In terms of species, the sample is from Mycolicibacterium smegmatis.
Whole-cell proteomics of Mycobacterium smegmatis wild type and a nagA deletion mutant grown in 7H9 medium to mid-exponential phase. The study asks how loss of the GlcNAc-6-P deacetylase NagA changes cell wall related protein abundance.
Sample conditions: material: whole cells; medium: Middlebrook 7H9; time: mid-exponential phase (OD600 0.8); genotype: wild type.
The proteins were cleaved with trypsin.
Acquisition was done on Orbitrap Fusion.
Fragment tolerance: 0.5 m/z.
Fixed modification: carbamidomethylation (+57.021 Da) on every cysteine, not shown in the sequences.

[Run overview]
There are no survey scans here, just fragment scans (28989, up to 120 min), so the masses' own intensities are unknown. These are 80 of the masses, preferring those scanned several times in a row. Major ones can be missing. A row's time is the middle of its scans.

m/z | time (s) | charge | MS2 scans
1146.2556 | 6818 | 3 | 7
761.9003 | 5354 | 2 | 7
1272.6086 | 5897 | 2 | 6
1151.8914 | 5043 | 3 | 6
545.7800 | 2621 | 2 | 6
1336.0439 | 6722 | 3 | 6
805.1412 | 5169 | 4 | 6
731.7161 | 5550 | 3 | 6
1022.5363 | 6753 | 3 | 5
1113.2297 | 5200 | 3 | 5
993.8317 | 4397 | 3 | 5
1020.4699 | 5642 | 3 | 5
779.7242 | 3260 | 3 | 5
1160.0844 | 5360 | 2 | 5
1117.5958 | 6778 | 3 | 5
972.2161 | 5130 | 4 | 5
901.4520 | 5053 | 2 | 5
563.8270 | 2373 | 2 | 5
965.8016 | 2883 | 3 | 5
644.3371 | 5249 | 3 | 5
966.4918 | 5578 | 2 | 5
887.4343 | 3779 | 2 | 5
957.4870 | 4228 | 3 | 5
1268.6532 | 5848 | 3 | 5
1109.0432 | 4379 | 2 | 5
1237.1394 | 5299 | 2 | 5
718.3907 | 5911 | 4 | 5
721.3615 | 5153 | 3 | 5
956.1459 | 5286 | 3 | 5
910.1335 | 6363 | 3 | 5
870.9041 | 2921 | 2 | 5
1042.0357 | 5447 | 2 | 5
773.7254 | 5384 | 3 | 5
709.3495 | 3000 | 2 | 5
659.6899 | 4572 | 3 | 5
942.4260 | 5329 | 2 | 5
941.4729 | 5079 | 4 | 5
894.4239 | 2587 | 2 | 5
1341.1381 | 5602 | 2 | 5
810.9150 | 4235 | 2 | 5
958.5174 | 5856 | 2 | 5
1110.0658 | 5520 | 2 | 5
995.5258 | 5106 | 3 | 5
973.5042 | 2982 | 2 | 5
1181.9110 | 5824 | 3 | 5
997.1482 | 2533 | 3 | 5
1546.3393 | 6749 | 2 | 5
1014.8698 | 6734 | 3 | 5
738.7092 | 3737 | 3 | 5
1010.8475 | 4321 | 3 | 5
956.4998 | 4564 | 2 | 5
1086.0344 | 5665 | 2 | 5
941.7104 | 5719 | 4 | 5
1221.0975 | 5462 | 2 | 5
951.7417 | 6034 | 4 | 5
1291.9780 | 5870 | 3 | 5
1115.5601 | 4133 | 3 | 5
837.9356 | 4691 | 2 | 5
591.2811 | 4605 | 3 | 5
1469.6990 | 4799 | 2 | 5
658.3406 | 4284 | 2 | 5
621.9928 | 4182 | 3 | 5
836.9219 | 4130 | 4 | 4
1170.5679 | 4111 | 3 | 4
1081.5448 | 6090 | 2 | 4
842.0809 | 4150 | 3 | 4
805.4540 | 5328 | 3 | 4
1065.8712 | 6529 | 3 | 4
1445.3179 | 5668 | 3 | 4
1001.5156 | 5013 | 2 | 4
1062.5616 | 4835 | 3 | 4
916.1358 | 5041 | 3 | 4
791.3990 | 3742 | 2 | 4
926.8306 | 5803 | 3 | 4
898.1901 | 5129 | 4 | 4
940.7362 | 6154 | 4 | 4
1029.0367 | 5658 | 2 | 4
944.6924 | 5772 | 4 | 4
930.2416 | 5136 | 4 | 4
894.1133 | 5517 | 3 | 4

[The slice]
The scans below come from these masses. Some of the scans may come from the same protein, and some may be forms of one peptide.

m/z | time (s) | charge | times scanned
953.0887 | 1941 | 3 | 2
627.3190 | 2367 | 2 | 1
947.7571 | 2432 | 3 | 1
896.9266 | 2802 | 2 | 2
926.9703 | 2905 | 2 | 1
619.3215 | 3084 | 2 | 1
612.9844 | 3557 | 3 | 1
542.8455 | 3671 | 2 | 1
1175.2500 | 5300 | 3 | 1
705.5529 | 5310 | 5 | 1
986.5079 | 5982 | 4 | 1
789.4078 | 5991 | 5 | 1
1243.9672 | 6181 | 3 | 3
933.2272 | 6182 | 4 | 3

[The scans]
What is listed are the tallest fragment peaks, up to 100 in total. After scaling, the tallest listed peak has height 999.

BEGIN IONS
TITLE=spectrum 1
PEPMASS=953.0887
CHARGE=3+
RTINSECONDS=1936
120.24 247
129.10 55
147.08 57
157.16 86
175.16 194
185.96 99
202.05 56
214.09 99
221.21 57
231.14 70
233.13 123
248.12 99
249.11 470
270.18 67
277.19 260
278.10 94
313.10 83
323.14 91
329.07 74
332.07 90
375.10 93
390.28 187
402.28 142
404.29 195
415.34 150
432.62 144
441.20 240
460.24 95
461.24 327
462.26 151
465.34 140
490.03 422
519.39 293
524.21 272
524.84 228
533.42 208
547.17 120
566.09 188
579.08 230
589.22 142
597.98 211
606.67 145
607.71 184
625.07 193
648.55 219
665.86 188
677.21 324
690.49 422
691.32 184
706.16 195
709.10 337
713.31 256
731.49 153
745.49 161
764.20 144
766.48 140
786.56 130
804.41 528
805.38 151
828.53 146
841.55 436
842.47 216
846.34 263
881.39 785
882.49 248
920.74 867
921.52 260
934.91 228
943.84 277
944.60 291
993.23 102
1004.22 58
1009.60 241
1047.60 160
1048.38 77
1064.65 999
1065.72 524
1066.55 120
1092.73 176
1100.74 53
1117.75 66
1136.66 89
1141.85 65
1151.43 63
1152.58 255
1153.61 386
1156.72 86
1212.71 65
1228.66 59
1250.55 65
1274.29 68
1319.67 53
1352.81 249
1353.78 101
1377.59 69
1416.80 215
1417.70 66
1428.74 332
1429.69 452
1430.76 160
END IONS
What each peak is:
175.16,y1 +R
404.29,y3 +TK
519.39,y4 +D
731.49,y6 +VI
846.34,y7 +D
1009.60,y8 +Y
1156.72,y9 +M(ox)
579.08,y9^2
1319.67,y10 +Y
1416.80,y11 +P
709.10,y11^2
214.09,b2 +RG
465.34,b4 +HN
233.13,b4^2
766.48,b7 +EGD
881.39,b8 +D
441.20,b8^2
490.03,b9^2 +P
533.42,b10^2 +S
1212.71,b11 +M(ox)
157.16,y1-18
828.53,y7-18
648.55,b12-18^2
129.10,a1
882.49,b8 isotope
1417.70,y11 isotope
Candidate: RGHNEGDDPSM(ox)TQPYM(ox)YDVIDTKR
Match confidence: near certain
Source protein: Multifunctional 2-oxoglutarate metabolism enzyme (kgd, A0R2B1)

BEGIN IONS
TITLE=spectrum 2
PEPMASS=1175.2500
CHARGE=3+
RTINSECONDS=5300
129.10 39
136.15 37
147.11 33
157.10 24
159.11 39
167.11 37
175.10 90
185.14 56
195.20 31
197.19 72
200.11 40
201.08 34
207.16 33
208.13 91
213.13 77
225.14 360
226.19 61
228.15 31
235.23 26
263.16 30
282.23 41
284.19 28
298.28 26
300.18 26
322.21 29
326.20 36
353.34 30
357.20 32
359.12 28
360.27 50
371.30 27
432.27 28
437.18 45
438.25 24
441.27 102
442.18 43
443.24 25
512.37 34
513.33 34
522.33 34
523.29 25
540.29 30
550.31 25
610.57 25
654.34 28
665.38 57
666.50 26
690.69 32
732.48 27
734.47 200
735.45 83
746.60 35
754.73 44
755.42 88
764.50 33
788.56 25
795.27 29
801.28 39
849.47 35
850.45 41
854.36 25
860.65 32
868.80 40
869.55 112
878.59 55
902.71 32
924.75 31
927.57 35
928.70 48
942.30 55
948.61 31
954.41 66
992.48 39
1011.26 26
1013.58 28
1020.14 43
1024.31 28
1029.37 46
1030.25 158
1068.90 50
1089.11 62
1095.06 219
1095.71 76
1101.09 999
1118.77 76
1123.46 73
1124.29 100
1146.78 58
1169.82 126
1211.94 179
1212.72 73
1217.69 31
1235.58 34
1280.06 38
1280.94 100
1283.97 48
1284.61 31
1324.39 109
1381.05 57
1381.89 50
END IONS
What each peak is:
175.10,y1 +R
734.47,y7
849.47,y8 +D
948.61,y9 +V
1211.94,y21^2
1030.25,y27^3
225.14,b2 +SH
322.21,b3 +P
437.18,b4 +D
550.31,b5 +L
665.38,b6 +D
764.50,b7 +V
441.27,y4-18
207.16,b2-18
208.13,b2-17
197.19,a2
159.11,immonium W
666.50,b6 isotope
735.45,y7 isotope
Candidate: SHPDLDVNSHGLTLWDLDREFKVDGFAGVQR
Match confidence: near certain
Source protein: Multifunctional 2-oxoglutarate metabolism enzyme (kgd, A0R2B1)

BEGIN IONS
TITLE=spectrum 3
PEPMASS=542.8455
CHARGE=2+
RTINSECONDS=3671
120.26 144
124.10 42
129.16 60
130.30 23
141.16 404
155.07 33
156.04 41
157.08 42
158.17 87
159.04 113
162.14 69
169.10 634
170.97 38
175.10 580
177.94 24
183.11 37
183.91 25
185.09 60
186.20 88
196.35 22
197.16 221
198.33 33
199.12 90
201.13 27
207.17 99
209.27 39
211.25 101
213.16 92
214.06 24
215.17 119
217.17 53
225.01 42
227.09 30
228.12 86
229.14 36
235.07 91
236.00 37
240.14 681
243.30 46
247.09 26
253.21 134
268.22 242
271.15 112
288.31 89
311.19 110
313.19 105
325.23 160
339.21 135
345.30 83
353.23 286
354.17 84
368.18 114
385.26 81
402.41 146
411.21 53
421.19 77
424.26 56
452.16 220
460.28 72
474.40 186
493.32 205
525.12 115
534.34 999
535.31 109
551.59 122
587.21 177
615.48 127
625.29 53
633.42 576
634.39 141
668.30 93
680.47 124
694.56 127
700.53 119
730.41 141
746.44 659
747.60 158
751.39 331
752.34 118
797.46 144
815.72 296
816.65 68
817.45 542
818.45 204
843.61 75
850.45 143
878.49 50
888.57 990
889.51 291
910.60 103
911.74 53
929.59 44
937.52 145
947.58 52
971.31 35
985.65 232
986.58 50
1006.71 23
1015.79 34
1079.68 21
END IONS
What each peak is:
175.10,y1 +R
288.31,y2 +L
474.40,y4 +SV
700.53,y6 +IL
815.72,y7 +D
385.26,b3 +LRD
797.46,b7
910.60,b8 +L
157.08,y1-18
158.17,y1-17
271.15,y2-17
253.21,b2-17
368.18,b3-17
680.47,b6-18
534.34,precursor-18^2
816.65,y7 isotope
911.74,b8 isotope
Candidate: LRDILSVLR
Match confidence: near certain
Source protein: Multifunctional 2-oxoglutarate metabolism enzyme (kgd, A0R2B1)

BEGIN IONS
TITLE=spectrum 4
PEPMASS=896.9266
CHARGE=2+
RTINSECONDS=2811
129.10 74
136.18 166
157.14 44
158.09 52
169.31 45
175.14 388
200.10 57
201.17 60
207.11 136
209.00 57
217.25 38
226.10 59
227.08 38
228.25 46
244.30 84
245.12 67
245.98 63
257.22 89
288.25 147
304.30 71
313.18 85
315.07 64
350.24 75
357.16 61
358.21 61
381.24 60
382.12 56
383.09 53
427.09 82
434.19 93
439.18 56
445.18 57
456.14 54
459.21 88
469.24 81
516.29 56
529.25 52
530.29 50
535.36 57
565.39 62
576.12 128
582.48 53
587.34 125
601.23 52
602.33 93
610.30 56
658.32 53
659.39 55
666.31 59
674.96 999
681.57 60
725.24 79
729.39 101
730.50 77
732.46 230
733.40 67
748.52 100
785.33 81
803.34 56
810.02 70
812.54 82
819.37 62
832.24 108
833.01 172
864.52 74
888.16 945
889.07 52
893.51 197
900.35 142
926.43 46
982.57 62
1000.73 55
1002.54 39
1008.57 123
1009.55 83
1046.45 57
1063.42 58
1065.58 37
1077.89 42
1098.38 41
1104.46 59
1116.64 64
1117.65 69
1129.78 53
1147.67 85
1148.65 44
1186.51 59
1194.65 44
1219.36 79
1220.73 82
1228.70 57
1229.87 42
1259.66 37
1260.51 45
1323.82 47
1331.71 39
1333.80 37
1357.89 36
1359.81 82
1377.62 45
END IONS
What each peak is:
175.14,y1 +R
304.30,y2 +E
602.33,y5 +GQL
893.51,y7 +YQ
1008.57,y8 +D
674.96,y11^2 +ALR
732.46,y12^2 +D
201.17,b2 +EA
445.18,b4 +ED
516.29,b5 +A
785.33,b7 +LR
900.35,b8 +D
1063.42,b9 +Y
157.14,y1-18
158.09,y1-17
1259.66,y10-18
1331.71,y11-17
427.09,b4-18
1046.45,b9-17
601.23,a6
888.16,precursor-18^2
136.18,immonium Y
1009.55,y8 isotope
Candidate: EAEDALRDYQGQLER
Match confidence: near certain
Source protein: Multifunctional 2-oxoglutarate metabolism enzyme (kgd, A0R2B1)

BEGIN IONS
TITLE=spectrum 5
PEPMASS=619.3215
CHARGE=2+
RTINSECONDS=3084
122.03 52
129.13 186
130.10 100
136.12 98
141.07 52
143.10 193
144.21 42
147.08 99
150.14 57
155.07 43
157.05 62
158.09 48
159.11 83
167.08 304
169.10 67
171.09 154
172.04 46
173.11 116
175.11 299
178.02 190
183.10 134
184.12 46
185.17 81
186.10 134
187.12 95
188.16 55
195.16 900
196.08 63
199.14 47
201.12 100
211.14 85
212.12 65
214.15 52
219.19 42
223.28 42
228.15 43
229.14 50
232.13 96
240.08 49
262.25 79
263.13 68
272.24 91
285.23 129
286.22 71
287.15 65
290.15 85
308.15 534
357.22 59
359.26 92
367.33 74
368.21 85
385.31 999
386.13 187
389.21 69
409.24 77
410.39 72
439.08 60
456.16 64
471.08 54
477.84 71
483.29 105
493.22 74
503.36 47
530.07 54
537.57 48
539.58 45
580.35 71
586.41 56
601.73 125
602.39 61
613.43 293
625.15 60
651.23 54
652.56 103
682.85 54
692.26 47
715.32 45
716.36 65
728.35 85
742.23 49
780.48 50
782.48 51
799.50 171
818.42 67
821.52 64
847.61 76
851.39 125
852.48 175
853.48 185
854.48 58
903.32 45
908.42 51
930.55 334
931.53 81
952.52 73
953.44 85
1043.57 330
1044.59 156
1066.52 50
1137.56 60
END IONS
What each peak is:
175.11,y1 +R
385.31,y3 +PL
613.43,y5 +ID
728.35,y6 +D
799.50,y7 +A
930.55,y8 +M
1043.57,y9 +L
195.16,b2 +GH
308.15,b3 +L
853.48,b8
367.33,y3-18
368.21,y3-17
483.29,y4-17
782.48,y7-17
290.15,b3-18
167.08,a2
386.13,y3 isotope
854.48,b8 isotope
931.53,y8 isotope
1044.59,y9 isotope
Candidate: GHLMADIDPLR
Match confidence: near certain
Source protein: Multifunctional 2-oxoglutarate metabolism enzyme (kgd, A0R2B1)

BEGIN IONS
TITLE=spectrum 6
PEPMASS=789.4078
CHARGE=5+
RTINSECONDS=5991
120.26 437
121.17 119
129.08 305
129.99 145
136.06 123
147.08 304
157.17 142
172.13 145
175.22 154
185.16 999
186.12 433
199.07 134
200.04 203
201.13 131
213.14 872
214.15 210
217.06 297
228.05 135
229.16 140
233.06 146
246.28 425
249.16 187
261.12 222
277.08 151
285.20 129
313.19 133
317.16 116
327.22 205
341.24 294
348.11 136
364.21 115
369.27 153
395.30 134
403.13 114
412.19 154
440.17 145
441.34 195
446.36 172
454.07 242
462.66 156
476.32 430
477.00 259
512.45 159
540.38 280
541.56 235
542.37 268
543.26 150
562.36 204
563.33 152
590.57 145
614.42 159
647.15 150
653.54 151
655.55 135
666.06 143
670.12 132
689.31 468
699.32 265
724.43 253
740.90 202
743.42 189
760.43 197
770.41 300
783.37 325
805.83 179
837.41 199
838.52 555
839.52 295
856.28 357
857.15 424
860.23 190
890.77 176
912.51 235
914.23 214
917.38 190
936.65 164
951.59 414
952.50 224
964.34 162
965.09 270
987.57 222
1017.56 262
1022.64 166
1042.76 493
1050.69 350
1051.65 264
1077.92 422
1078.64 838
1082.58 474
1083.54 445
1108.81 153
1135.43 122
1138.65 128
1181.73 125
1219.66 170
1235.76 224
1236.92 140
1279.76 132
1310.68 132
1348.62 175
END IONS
What each peak is:
147.08,y1 +K
246.28,y2 +V
562.36,y6
699.32,y7 +H
770.41,y8 +A
1082.58,y11 +PSQ
655.55,y13^2 +LN
740.90,y15^2 +GN
327.22,b3 +GRL
441.34,b4 +N
540.38,b5 +V
653.54,b6 +L
724.43,b7 +A
838.52,b8 +N
951.59,b9 +I
476.32,b9^2
1050.69,b10 +V
1235.76,b12 +GK
856.28,b16^2
912.51,b17^2 +I
129.08,y1-18
229.16,y2-17
1022.64,a10
120.26,immonium F
136.06,immonium Y
839.52,b8 isotope
952.50,b9 isotope
1051.65,b10 isotope
1236.92,b12 isotope
Candidate: GRLNVLANIVGKPYSQIFSEFEGNLNPSQAHGSGDVK
Match confidence: near certain
Source protein: Multifunctional 2-oxoglutarate metabolism enzyme (kgd, A0R2B1)

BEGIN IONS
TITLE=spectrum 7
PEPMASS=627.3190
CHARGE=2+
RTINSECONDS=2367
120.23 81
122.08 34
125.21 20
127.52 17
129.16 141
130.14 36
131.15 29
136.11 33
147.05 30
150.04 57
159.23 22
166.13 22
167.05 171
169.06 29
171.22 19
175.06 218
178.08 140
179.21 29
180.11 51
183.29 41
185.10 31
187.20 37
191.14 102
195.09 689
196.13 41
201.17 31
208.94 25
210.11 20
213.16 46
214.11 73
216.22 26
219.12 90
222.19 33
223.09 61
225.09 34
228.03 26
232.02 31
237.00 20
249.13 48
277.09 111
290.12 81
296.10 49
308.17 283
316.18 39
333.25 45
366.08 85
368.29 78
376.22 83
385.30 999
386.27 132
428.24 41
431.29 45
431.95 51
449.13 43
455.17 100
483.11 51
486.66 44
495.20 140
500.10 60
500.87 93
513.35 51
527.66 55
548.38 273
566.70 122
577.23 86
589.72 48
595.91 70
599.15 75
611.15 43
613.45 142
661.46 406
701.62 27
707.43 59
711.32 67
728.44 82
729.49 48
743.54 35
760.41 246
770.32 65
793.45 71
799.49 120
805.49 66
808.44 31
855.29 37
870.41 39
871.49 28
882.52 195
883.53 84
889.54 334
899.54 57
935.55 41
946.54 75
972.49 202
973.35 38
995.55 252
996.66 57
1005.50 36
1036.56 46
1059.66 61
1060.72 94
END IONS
Against scan 5, the neutral mass is about 15.99 Da heavier. Recurring here: that scan's b2, b3, y1, y3, y5, y6 and y7. Shifted by that mass: scan 5's y8 to 946.54.
What each peak is:
175.06,y1 +R
385.30,y3 +PL
613.45,y5 +ID
728.44,y6 +D
799.49,y7 +A
946.54,y8 +M(ox)
195.09,b2 +GH
308.17,b3 +L
455.17,b4 +M(ox)
368.29,y3-17
178.08,b2-17
290.12,b3-18
167.05,a2
386.27,y3 isotope
729.49,y6 isotope
Candidate: GHLM(ox)ADIDPLR
Match confidence: near certain
Source protein: Multifunctional 2-oxoglutarate metabolism enzyme (kgd, A0R2B1)

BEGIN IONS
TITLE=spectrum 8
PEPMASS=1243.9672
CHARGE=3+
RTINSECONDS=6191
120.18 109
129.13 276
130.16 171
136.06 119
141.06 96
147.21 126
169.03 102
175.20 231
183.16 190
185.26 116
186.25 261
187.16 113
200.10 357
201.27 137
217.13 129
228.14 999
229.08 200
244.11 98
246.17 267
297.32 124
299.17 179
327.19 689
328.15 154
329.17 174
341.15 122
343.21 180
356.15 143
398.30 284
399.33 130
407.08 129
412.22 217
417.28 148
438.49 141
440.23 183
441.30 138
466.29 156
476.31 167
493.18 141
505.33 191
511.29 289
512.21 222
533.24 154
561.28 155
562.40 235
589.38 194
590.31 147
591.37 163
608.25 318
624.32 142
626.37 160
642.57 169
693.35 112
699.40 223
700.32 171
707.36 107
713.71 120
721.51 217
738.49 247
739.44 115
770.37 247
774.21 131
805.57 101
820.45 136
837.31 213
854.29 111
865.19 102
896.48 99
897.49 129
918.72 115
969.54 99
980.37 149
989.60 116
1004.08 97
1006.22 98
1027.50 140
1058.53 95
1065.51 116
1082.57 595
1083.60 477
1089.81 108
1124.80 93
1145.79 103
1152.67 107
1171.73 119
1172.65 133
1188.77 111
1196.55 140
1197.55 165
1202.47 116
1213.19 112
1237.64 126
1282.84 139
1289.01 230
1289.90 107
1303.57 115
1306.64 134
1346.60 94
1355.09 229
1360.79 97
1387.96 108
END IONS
Against scan 6, this peptide measures about 213.12 Da lighter. The peaks in common include that scan's y1, y2, y6, y7, y8 and y11. Shifted by that mass: scan 6's b4 to 228.14 (b2 here), b5 to 327.19 (b3 here), b6 to 440.23 (b4 here), b7 to 511.29 (b5 here), b9 to 738.49 (b7 here).
What each peak is:
147.21,y1 +K
246.17,y2 +V
505.33,y5 +SGD
562.40,y6 +G
699.40,y7 +H
770.37,y8 +A
1082.57,y11 +PSQ
1196.55,y12 +N
805.57,y16^2
228.14,b2 +LN
327.19,b3 +V
440.23,b4 +L
511.29,b5 +A
738.49,b7 +NI
1282.84,b12
129.13,y1-18
343.21,y3-18
1065.51,y11-17
608.25,b6-17
200.10,a2
299.17,a3
120.18,immonium F
136.06,immonium Y
739.44,b7 isotope
1083.60,y11 isotope
Candidate: LNVLANIVGKPYSQIFSEFEGNLNPSQAHGSGDVK
Match confidence: near certain
Source protein: Multifunctional 2-oxoglutarate metabolism enzyme (kgd, A0R2B1)

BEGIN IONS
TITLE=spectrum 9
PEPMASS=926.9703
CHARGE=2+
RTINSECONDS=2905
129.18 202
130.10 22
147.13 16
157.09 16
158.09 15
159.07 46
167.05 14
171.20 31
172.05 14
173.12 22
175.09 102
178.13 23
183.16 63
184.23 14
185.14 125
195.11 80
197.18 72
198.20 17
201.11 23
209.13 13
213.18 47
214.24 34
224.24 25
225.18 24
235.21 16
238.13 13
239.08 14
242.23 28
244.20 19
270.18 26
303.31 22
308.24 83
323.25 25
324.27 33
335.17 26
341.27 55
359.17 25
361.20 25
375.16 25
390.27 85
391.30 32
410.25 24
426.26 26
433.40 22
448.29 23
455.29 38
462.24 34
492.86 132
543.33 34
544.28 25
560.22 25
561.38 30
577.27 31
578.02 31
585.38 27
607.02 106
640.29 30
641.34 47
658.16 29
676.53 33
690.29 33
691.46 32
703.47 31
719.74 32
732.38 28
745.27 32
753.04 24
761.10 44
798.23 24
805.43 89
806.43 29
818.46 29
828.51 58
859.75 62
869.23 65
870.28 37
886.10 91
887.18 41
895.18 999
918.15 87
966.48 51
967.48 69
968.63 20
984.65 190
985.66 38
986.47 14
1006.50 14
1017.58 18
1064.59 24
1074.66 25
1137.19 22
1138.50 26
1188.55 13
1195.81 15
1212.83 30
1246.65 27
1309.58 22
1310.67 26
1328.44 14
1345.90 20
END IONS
Relative to scan 7, the neutral mass is about 599.30 Da heavier. Recurring here: that scan's b2, b3, b4 and y1. Moved by the same mass: that scan's y3 to 984.65 (y8 here).
What each peak is:
175.09,y1 +R
390.27,y3 +NT
984.65,y8
492.86,y8^2
607.02,y10^2 +ID
195.11,b2 +GH
308.24,b3 +L
455.29,b4 +M(ox)
641.34,b6 +AD
966.48,b9 +IDP
918.15,precursor-18^2
391.30,y3 isotope
985.66,y8 isotope
Candidate: GHLM(ox)ADIDPLRLDNTR
Match confidence: near certain
Source protein: Multifunctional 2-oxoglutarate metabolism enzyme (kgd, A0R2B1)

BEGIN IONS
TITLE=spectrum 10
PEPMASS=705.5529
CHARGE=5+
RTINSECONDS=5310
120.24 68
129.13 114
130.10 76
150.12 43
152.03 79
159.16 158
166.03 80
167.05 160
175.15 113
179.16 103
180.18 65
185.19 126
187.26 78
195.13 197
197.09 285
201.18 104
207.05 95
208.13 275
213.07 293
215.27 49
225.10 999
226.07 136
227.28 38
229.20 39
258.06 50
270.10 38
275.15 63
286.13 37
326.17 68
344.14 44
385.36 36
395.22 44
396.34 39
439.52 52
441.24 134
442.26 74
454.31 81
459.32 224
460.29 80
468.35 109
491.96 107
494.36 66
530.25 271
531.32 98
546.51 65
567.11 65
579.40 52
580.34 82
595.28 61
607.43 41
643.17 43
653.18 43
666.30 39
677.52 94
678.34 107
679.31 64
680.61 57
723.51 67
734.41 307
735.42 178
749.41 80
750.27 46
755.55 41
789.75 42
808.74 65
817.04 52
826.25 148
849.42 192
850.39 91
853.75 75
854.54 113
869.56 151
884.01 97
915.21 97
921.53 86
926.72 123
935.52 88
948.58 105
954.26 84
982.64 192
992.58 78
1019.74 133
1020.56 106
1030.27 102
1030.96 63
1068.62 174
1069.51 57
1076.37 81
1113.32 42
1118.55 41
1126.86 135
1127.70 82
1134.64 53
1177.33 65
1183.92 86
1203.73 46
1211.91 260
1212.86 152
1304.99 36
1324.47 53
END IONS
The same neutral mass as scan 2, in a different charge state and at about the same time. Shared peaks include scan 2's b2, y1, y7, y8, y9 and y21^2.
What each peak is:
175.15,y1 +R
459.32,y4 +GVQ
530.25,y5 +A
677.52,y6 +F
734.41,y7 +G
849.42,y8 +D
948.58,y9 +V
926.72,y16^2
1019.74,y17^2 +W
1076.37,y18^2 +L
1126.86,y19^2 +T
1211.91,y21^2 +GL
225.10,b2 +SH
286.13,y2-17
441.24,y4-18
207.05,b2-18
197.09,a2
159.16,immonium W
460.29,y4 isotope
531.32,y5 isotope
735.42,y7 isotope
850.39,y8 isotope
Candidate: SHPDLDVNSHGLTLWDLDREFKVDGFAGVQR
Match confidence: near certain
Source protein: Multifunctional 2-oxoglutarate metabolism enzyme (kgd, A0R2B1)

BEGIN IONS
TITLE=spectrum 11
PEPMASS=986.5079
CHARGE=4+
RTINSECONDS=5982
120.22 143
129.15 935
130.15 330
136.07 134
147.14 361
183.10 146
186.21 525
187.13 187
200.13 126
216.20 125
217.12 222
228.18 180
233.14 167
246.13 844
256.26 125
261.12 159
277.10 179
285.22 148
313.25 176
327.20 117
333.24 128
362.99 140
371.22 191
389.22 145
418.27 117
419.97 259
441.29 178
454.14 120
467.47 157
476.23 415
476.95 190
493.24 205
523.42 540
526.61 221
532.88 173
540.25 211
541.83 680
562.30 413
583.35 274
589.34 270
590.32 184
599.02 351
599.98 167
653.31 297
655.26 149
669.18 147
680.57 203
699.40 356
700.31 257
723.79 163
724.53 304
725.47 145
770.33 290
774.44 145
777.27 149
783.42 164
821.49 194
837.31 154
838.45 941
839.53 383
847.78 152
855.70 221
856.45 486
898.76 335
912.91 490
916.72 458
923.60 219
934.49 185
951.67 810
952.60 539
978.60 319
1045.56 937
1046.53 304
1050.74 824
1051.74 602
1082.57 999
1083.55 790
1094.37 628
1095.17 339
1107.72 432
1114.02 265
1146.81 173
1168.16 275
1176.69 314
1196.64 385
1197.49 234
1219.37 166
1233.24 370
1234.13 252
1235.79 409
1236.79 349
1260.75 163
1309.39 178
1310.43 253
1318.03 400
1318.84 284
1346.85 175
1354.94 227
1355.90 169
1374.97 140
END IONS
Same neutral mass as scan 6, in a different charge state and at about the same time. The peaks in common include that scan's b10, b12, y1, y2, y6, y7, y8 and y11.
What each peak is:
147.14,y1 +K
246.13,y2 +V
418.27,y4 +GD
562.30,y6 +GS
699.40,y7 +H
770.33,y8 +A
493.24,y10^2 +SQ
1082.57,y11 +P
541.83,y11^2
1196.64,y12 +N
599.02,y12^2
1354.94,y25^2
327.20,b3 +GRL
441.29,b4 +N
540.25,b5 +V
724.53,b7 +LA
362.99,b7^2
838.45,b8 +N
419.97,b8^2
951.67,b9 +I
476.23,b9^2
1050.74,b10 +V
1107.72,b11 +G
1235.79,b12 +K
1094.37,b20^2
1260.75,b23^2 +FEG
1318.03,b24^2 +N
916.72,b25^3 +L
129.15,y1-18
228.18,y2-18
821.49,b8-17
186.21,a2
923.60,a9
934.49,y18-18^2 or b9-17
120.22,immonium F
136.07,immonium Y
725.47,b7 isotope
839.53,b8 isotope
952.60,b9 isotope
1051.74,b10 isotope
1083.55,y11 isotope
1197.49,y12 isotope
1236.79,b12 isotope
Candidate: GRLNVLANIVGKPYSQIFSEFEGNLNPSQAHGSGDVK
Match confidence: near certain
Source protein: Multifunctional 2-oxoglutarate metabolism enzyme (kgd, A0R2B1)

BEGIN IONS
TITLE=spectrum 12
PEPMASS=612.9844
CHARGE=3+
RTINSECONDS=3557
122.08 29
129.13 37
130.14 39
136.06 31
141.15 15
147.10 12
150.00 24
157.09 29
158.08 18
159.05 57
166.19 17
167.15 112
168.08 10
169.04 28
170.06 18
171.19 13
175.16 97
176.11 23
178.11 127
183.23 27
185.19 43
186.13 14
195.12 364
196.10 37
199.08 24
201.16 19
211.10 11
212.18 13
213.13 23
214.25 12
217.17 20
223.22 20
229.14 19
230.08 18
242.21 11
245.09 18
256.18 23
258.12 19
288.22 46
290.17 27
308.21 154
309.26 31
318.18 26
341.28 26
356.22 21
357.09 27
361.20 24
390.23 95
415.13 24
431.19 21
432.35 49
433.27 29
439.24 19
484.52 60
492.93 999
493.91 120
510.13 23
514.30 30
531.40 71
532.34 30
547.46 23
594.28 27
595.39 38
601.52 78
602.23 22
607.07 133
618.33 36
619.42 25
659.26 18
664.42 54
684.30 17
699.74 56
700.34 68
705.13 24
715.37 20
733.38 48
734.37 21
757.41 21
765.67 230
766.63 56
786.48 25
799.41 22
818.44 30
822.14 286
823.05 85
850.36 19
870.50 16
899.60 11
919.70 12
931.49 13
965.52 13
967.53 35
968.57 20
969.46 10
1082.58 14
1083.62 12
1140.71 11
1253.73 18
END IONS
Relative to scan 9, this peptide measures about 15.99 Da lighter. The peaks in common include scan 9's b2, b3, y1, y3 and y8^2.
What each peak is:
175.16,y1 +R
390.23,y3 +NT
618.33,y5 +LD
492.93,y8^2 +PLR
664.42,y11^2 +DID
765.67,y13^2 +MA
822.14,y14^2 +L
195.12,b2 +GH
308.21,b3 +L
157.09,y1-18
178.11,b2-17
290.17,b3-18
167.15,a2
Candidate: GHLMADIDPLRLDNTR
Match confidence: near certain
Source protein: Multifunctional 2-oxoglutarate metabolism enzyme (kgd, A0R2B1)

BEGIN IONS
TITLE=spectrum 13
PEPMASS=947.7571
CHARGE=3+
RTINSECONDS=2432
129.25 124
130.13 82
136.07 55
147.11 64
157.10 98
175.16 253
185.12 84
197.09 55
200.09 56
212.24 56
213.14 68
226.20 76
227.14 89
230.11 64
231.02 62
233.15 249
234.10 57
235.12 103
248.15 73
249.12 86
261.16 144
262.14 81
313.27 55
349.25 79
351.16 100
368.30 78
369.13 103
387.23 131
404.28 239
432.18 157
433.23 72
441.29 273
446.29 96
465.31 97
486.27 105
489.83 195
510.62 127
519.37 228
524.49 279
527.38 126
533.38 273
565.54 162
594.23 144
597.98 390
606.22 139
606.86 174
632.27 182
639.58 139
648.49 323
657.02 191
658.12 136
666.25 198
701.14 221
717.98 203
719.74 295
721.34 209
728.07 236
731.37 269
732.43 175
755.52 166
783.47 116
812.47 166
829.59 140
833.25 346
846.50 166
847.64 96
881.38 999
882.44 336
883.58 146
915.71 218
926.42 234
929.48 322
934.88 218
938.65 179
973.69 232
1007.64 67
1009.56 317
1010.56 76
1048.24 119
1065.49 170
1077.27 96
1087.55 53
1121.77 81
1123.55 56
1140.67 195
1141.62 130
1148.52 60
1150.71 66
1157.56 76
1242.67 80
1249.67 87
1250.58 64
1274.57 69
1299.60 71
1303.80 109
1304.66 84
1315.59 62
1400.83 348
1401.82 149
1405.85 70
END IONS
Compared with scan 1, this peptide measures about 15.99 Da lighter. Recurring here: scan 1's b8^2, b9^2, b10^2, y1, y3, y4, y7 and y8. Shifted by that mass: scan 1's y9 to 1140.67, y10 to 1303.80, y11 to 1400.83.
What each peak is:
175.16,y1 +R
404.28,y3 +TK
519.37,y4 +D
632.27,y5 +I
846.50,y7 +DV
1009.56,y8 +Y
1140.67,y9 +M
1303.80,y10 +Y
1400.83,y11 +P
510.62,y12^3 +Q
351.16,b3 +RGH
465.31,b4 +N
233.15,b4^2
594.23,b5 +E
881.38,b8 +GDD
441.29,b8^2
489.83,b9^2 +P
1065.49,b10 +S
533.38,b10^2
606.86,b11^2 +M(ox)
721.34,b13^2 +TQ
157.10,y1-18
387.23,y3-17
1123.55,y9-17
197.09,b2-17
648.49,b12-18^2 or y16-18^3
136.07,immonium Y
847.64,y7 isotope
882.44,b8 isotope
1010.56,y8 isotope
1141.62,y9 isotope
1304.66,y10 isotope
1401.82,y11 isotope
Candidate: RGHNEGDDPSM(ox)TQPYMYDVIDTKR
Match confidence: near certain
Source protein: Multifunctional 2-oxoglutarate metabolism enzyme (kgd, A0R2B1)

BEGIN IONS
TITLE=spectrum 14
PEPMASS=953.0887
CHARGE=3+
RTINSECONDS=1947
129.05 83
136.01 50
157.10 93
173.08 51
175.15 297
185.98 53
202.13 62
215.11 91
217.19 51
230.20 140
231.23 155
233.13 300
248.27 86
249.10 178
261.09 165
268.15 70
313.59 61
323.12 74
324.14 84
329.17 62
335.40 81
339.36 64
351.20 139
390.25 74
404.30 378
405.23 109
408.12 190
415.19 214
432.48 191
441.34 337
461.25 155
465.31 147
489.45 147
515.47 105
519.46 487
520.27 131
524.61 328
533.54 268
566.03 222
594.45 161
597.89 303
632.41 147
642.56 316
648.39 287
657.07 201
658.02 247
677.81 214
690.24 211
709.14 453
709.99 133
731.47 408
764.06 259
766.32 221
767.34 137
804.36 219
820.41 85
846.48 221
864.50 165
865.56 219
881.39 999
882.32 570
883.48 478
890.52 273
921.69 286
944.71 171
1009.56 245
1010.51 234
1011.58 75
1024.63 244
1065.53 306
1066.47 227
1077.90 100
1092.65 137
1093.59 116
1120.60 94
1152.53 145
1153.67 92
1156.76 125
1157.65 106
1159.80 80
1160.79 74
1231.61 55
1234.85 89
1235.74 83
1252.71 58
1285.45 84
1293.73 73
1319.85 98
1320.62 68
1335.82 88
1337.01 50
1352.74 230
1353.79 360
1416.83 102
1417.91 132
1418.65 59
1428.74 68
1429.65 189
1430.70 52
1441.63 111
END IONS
Same precursor as scan 1 and at about the same time. The peaks in common include that scan's y1, y3, y4, y6, y7, y8, y11 and y11^2.
What each peak is:
175.15,y1 +R
404.30,y3 +TK
519.46,y4 +D
632.41,y5 +I
731.47,y6 +V
846.48,y7 +D
1009.56,y8 +Y
1416.83,y11 +PYM(ox)
709.14,y11^2
351.20,b3 +RGH
465.31,b4 +N
233.13,b4^2
594.45,b5 +E
766.32,b7 +GD
881.39,b8 +D
441.34,b8^2
1065.53,b10 +PS
533.54,b10^2
1441.63,b13 +M(ox)TQ
157.10,y1-18
764.06,y12-18^2
648.39,b12-18^2
129.05,a1
323.12,a3
136.01,immonium Y
405.23,y3 isotope
520.27,y4 isotope
767.34,b7 isotope
882.32,b8 isotope
1066.47,b10 isotope
Candidate: RGHNEGDDPSM(ox)TQPYM(ox)YDVIDTKR
Match confidence: near certain
Source protein: Multifunctional 2-oxoglutarate metabolism enzyme (kgd, A0R2B1)

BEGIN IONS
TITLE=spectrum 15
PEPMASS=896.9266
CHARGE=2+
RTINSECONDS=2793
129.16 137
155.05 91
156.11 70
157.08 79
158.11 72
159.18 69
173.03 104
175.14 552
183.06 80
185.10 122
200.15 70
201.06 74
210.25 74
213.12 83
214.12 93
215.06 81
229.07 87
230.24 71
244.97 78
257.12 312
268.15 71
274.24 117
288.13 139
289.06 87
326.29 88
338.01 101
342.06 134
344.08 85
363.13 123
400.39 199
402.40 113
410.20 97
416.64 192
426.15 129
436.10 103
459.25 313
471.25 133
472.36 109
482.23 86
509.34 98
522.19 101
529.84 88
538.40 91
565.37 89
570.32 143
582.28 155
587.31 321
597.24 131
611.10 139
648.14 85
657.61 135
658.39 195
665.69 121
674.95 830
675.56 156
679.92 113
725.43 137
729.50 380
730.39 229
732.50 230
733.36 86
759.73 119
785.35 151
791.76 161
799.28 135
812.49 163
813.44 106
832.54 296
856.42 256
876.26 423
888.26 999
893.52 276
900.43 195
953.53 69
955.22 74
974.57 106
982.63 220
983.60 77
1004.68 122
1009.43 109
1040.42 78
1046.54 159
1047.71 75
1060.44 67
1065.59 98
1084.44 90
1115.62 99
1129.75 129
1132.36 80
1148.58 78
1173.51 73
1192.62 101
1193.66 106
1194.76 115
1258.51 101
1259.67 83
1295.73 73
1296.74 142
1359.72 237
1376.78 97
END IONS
The same precursor as scan 4 and at about the same time. Recurring here: scan 4's b2, b7, b8, y1, y7, y11^2 and y12^2.
What each peak is:
175.14,y1 +R
730.39,y6
893.52,y7 +Y
674.95,y11^2
732.50,y12^2 +D
832.54,y14^2 +AE
201.06,b2 +EA
785.35,b7
900.43,b8 +D
157.08,y1-18
183.06,b2-18
1046.54,b9-17
1173.51,b10-18
587.31,b10-18^2
173.03,a2
888.26,precursor-18^2
1047.71,b9-17 isotope
Candidate: EAEDALRDYQGQLER
Match confidence: near certain
Source protein: Multifunctional 2-oxoglutarate metabolism enzyme (kgd, A0R2B1)

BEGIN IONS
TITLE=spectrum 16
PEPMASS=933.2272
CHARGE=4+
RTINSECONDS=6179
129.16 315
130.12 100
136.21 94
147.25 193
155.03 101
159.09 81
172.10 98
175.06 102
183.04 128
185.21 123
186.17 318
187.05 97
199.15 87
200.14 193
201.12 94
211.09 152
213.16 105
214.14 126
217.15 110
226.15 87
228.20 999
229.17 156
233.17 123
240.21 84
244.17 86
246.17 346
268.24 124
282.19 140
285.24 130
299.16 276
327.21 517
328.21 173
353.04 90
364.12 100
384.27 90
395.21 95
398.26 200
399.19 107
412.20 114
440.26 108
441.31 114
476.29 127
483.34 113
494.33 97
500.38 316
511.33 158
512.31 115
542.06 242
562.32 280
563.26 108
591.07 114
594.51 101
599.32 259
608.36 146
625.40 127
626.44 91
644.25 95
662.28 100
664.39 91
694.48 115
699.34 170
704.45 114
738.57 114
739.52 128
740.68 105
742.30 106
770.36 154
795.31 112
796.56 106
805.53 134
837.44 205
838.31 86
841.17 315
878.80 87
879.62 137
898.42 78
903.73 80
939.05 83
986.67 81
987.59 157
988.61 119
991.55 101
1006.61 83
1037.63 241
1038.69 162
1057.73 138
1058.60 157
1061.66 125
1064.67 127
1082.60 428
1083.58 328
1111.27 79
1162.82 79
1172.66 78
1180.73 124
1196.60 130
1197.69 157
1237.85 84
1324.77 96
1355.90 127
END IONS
Same neutral mass as scan 8, in a different charge state and at about the same time. Shared peaks include scan 8's y1, y2, y6, y7, y8, y11, y12 and y16^2.
What each peak is:
147.25,y1 +K
246.17,y2 +V
562.32,y6
699.34,y7 +H
770.36,y8 +A
898.42,y9 +Q
1082.60,y11 +PS
1196.60,y12 +N
805.53,y16^2
903.73,y25^3
327.21,b3 +LNV
440.26,b4 +L
511.33,b5 +A
625.40,b6 +N
837.44,b8 +IV
1324.77,b24^2
129.16,y1-18
211.09,b2-17
494.33,b5-17
608.36,b6-17
200.14,a2
483.34,a5
228.20,b2 or y2-18
136.21,immonium Y
563.26,y6 isotope
838.31,b8 isotope
1083.58,y11 isotope
Candidate: LNVLANIVGKPYSQIFSEFEGNLNPSQAHGSGDVK
Match confidence: near certain
Source protein: Multifunctional 2-oxoglutarate metabolism enzyme (kgd, A0R2B1)

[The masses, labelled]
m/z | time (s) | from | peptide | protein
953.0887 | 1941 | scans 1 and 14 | RGHNEGDDPSM(ox)TQPYM(ox)YDVIDTKR | kgd
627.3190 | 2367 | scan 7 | GHLM(ox)ADIDPLR | kgd
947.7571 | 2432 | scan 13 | RGHNEGDDPSM(ox)TQPYMYDVIDTKR | kgd
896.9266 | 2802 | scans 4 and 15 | EAEDALRDYQGQLER | kgd
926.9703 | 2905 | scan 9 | GHLM(ox)ADIDPLRLDNTR | kgd
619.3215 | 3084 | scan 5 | GHLMADIDPLR | kgd
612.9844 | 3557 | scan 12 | GHLMADIDPLRLDNTR | kgd
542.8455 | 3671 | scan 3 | LRDILSVLR | kgd
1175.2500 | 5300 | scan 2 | SHPDLDVNSHGLTLWDLDREFKVDGFAGVQR | kgd
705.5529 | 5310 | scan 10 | SHPDLDVNSHGLTLWDLDREFKVDGFAGVQR | kgd
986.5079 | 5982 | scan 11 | GRLNVLANIVGKPYSQIFSEFEGNLNPSQAHGSGDVK | kgd
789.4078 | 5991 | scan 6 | GRLNVLANIVGKPYSQIFSEFEGNLNPSQAHGSGDVK | kgd
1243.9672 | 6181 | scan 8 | LNVLANIVGKPYSQIFSEFEGNLNPSQAHGSGDVK | kgd
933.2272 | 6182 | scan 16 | LNVLANIVGKPYSQIFSEFEGNLNPSQAHGSGDVK | kgd

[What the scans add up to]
- Scans 1, 2, 3, 4, 5, 6, 7, 8, 9, 10, 11, 12, 13, 14, 15 and 16: 8 peptides of Multifunctional 2-oxoglutarate metabolism enzyme (kgd, A0R2B1). These scans cover residues 381-396, 399-429, 432-440, 541-577, 745-768 and 788-802 of its 1227 residues.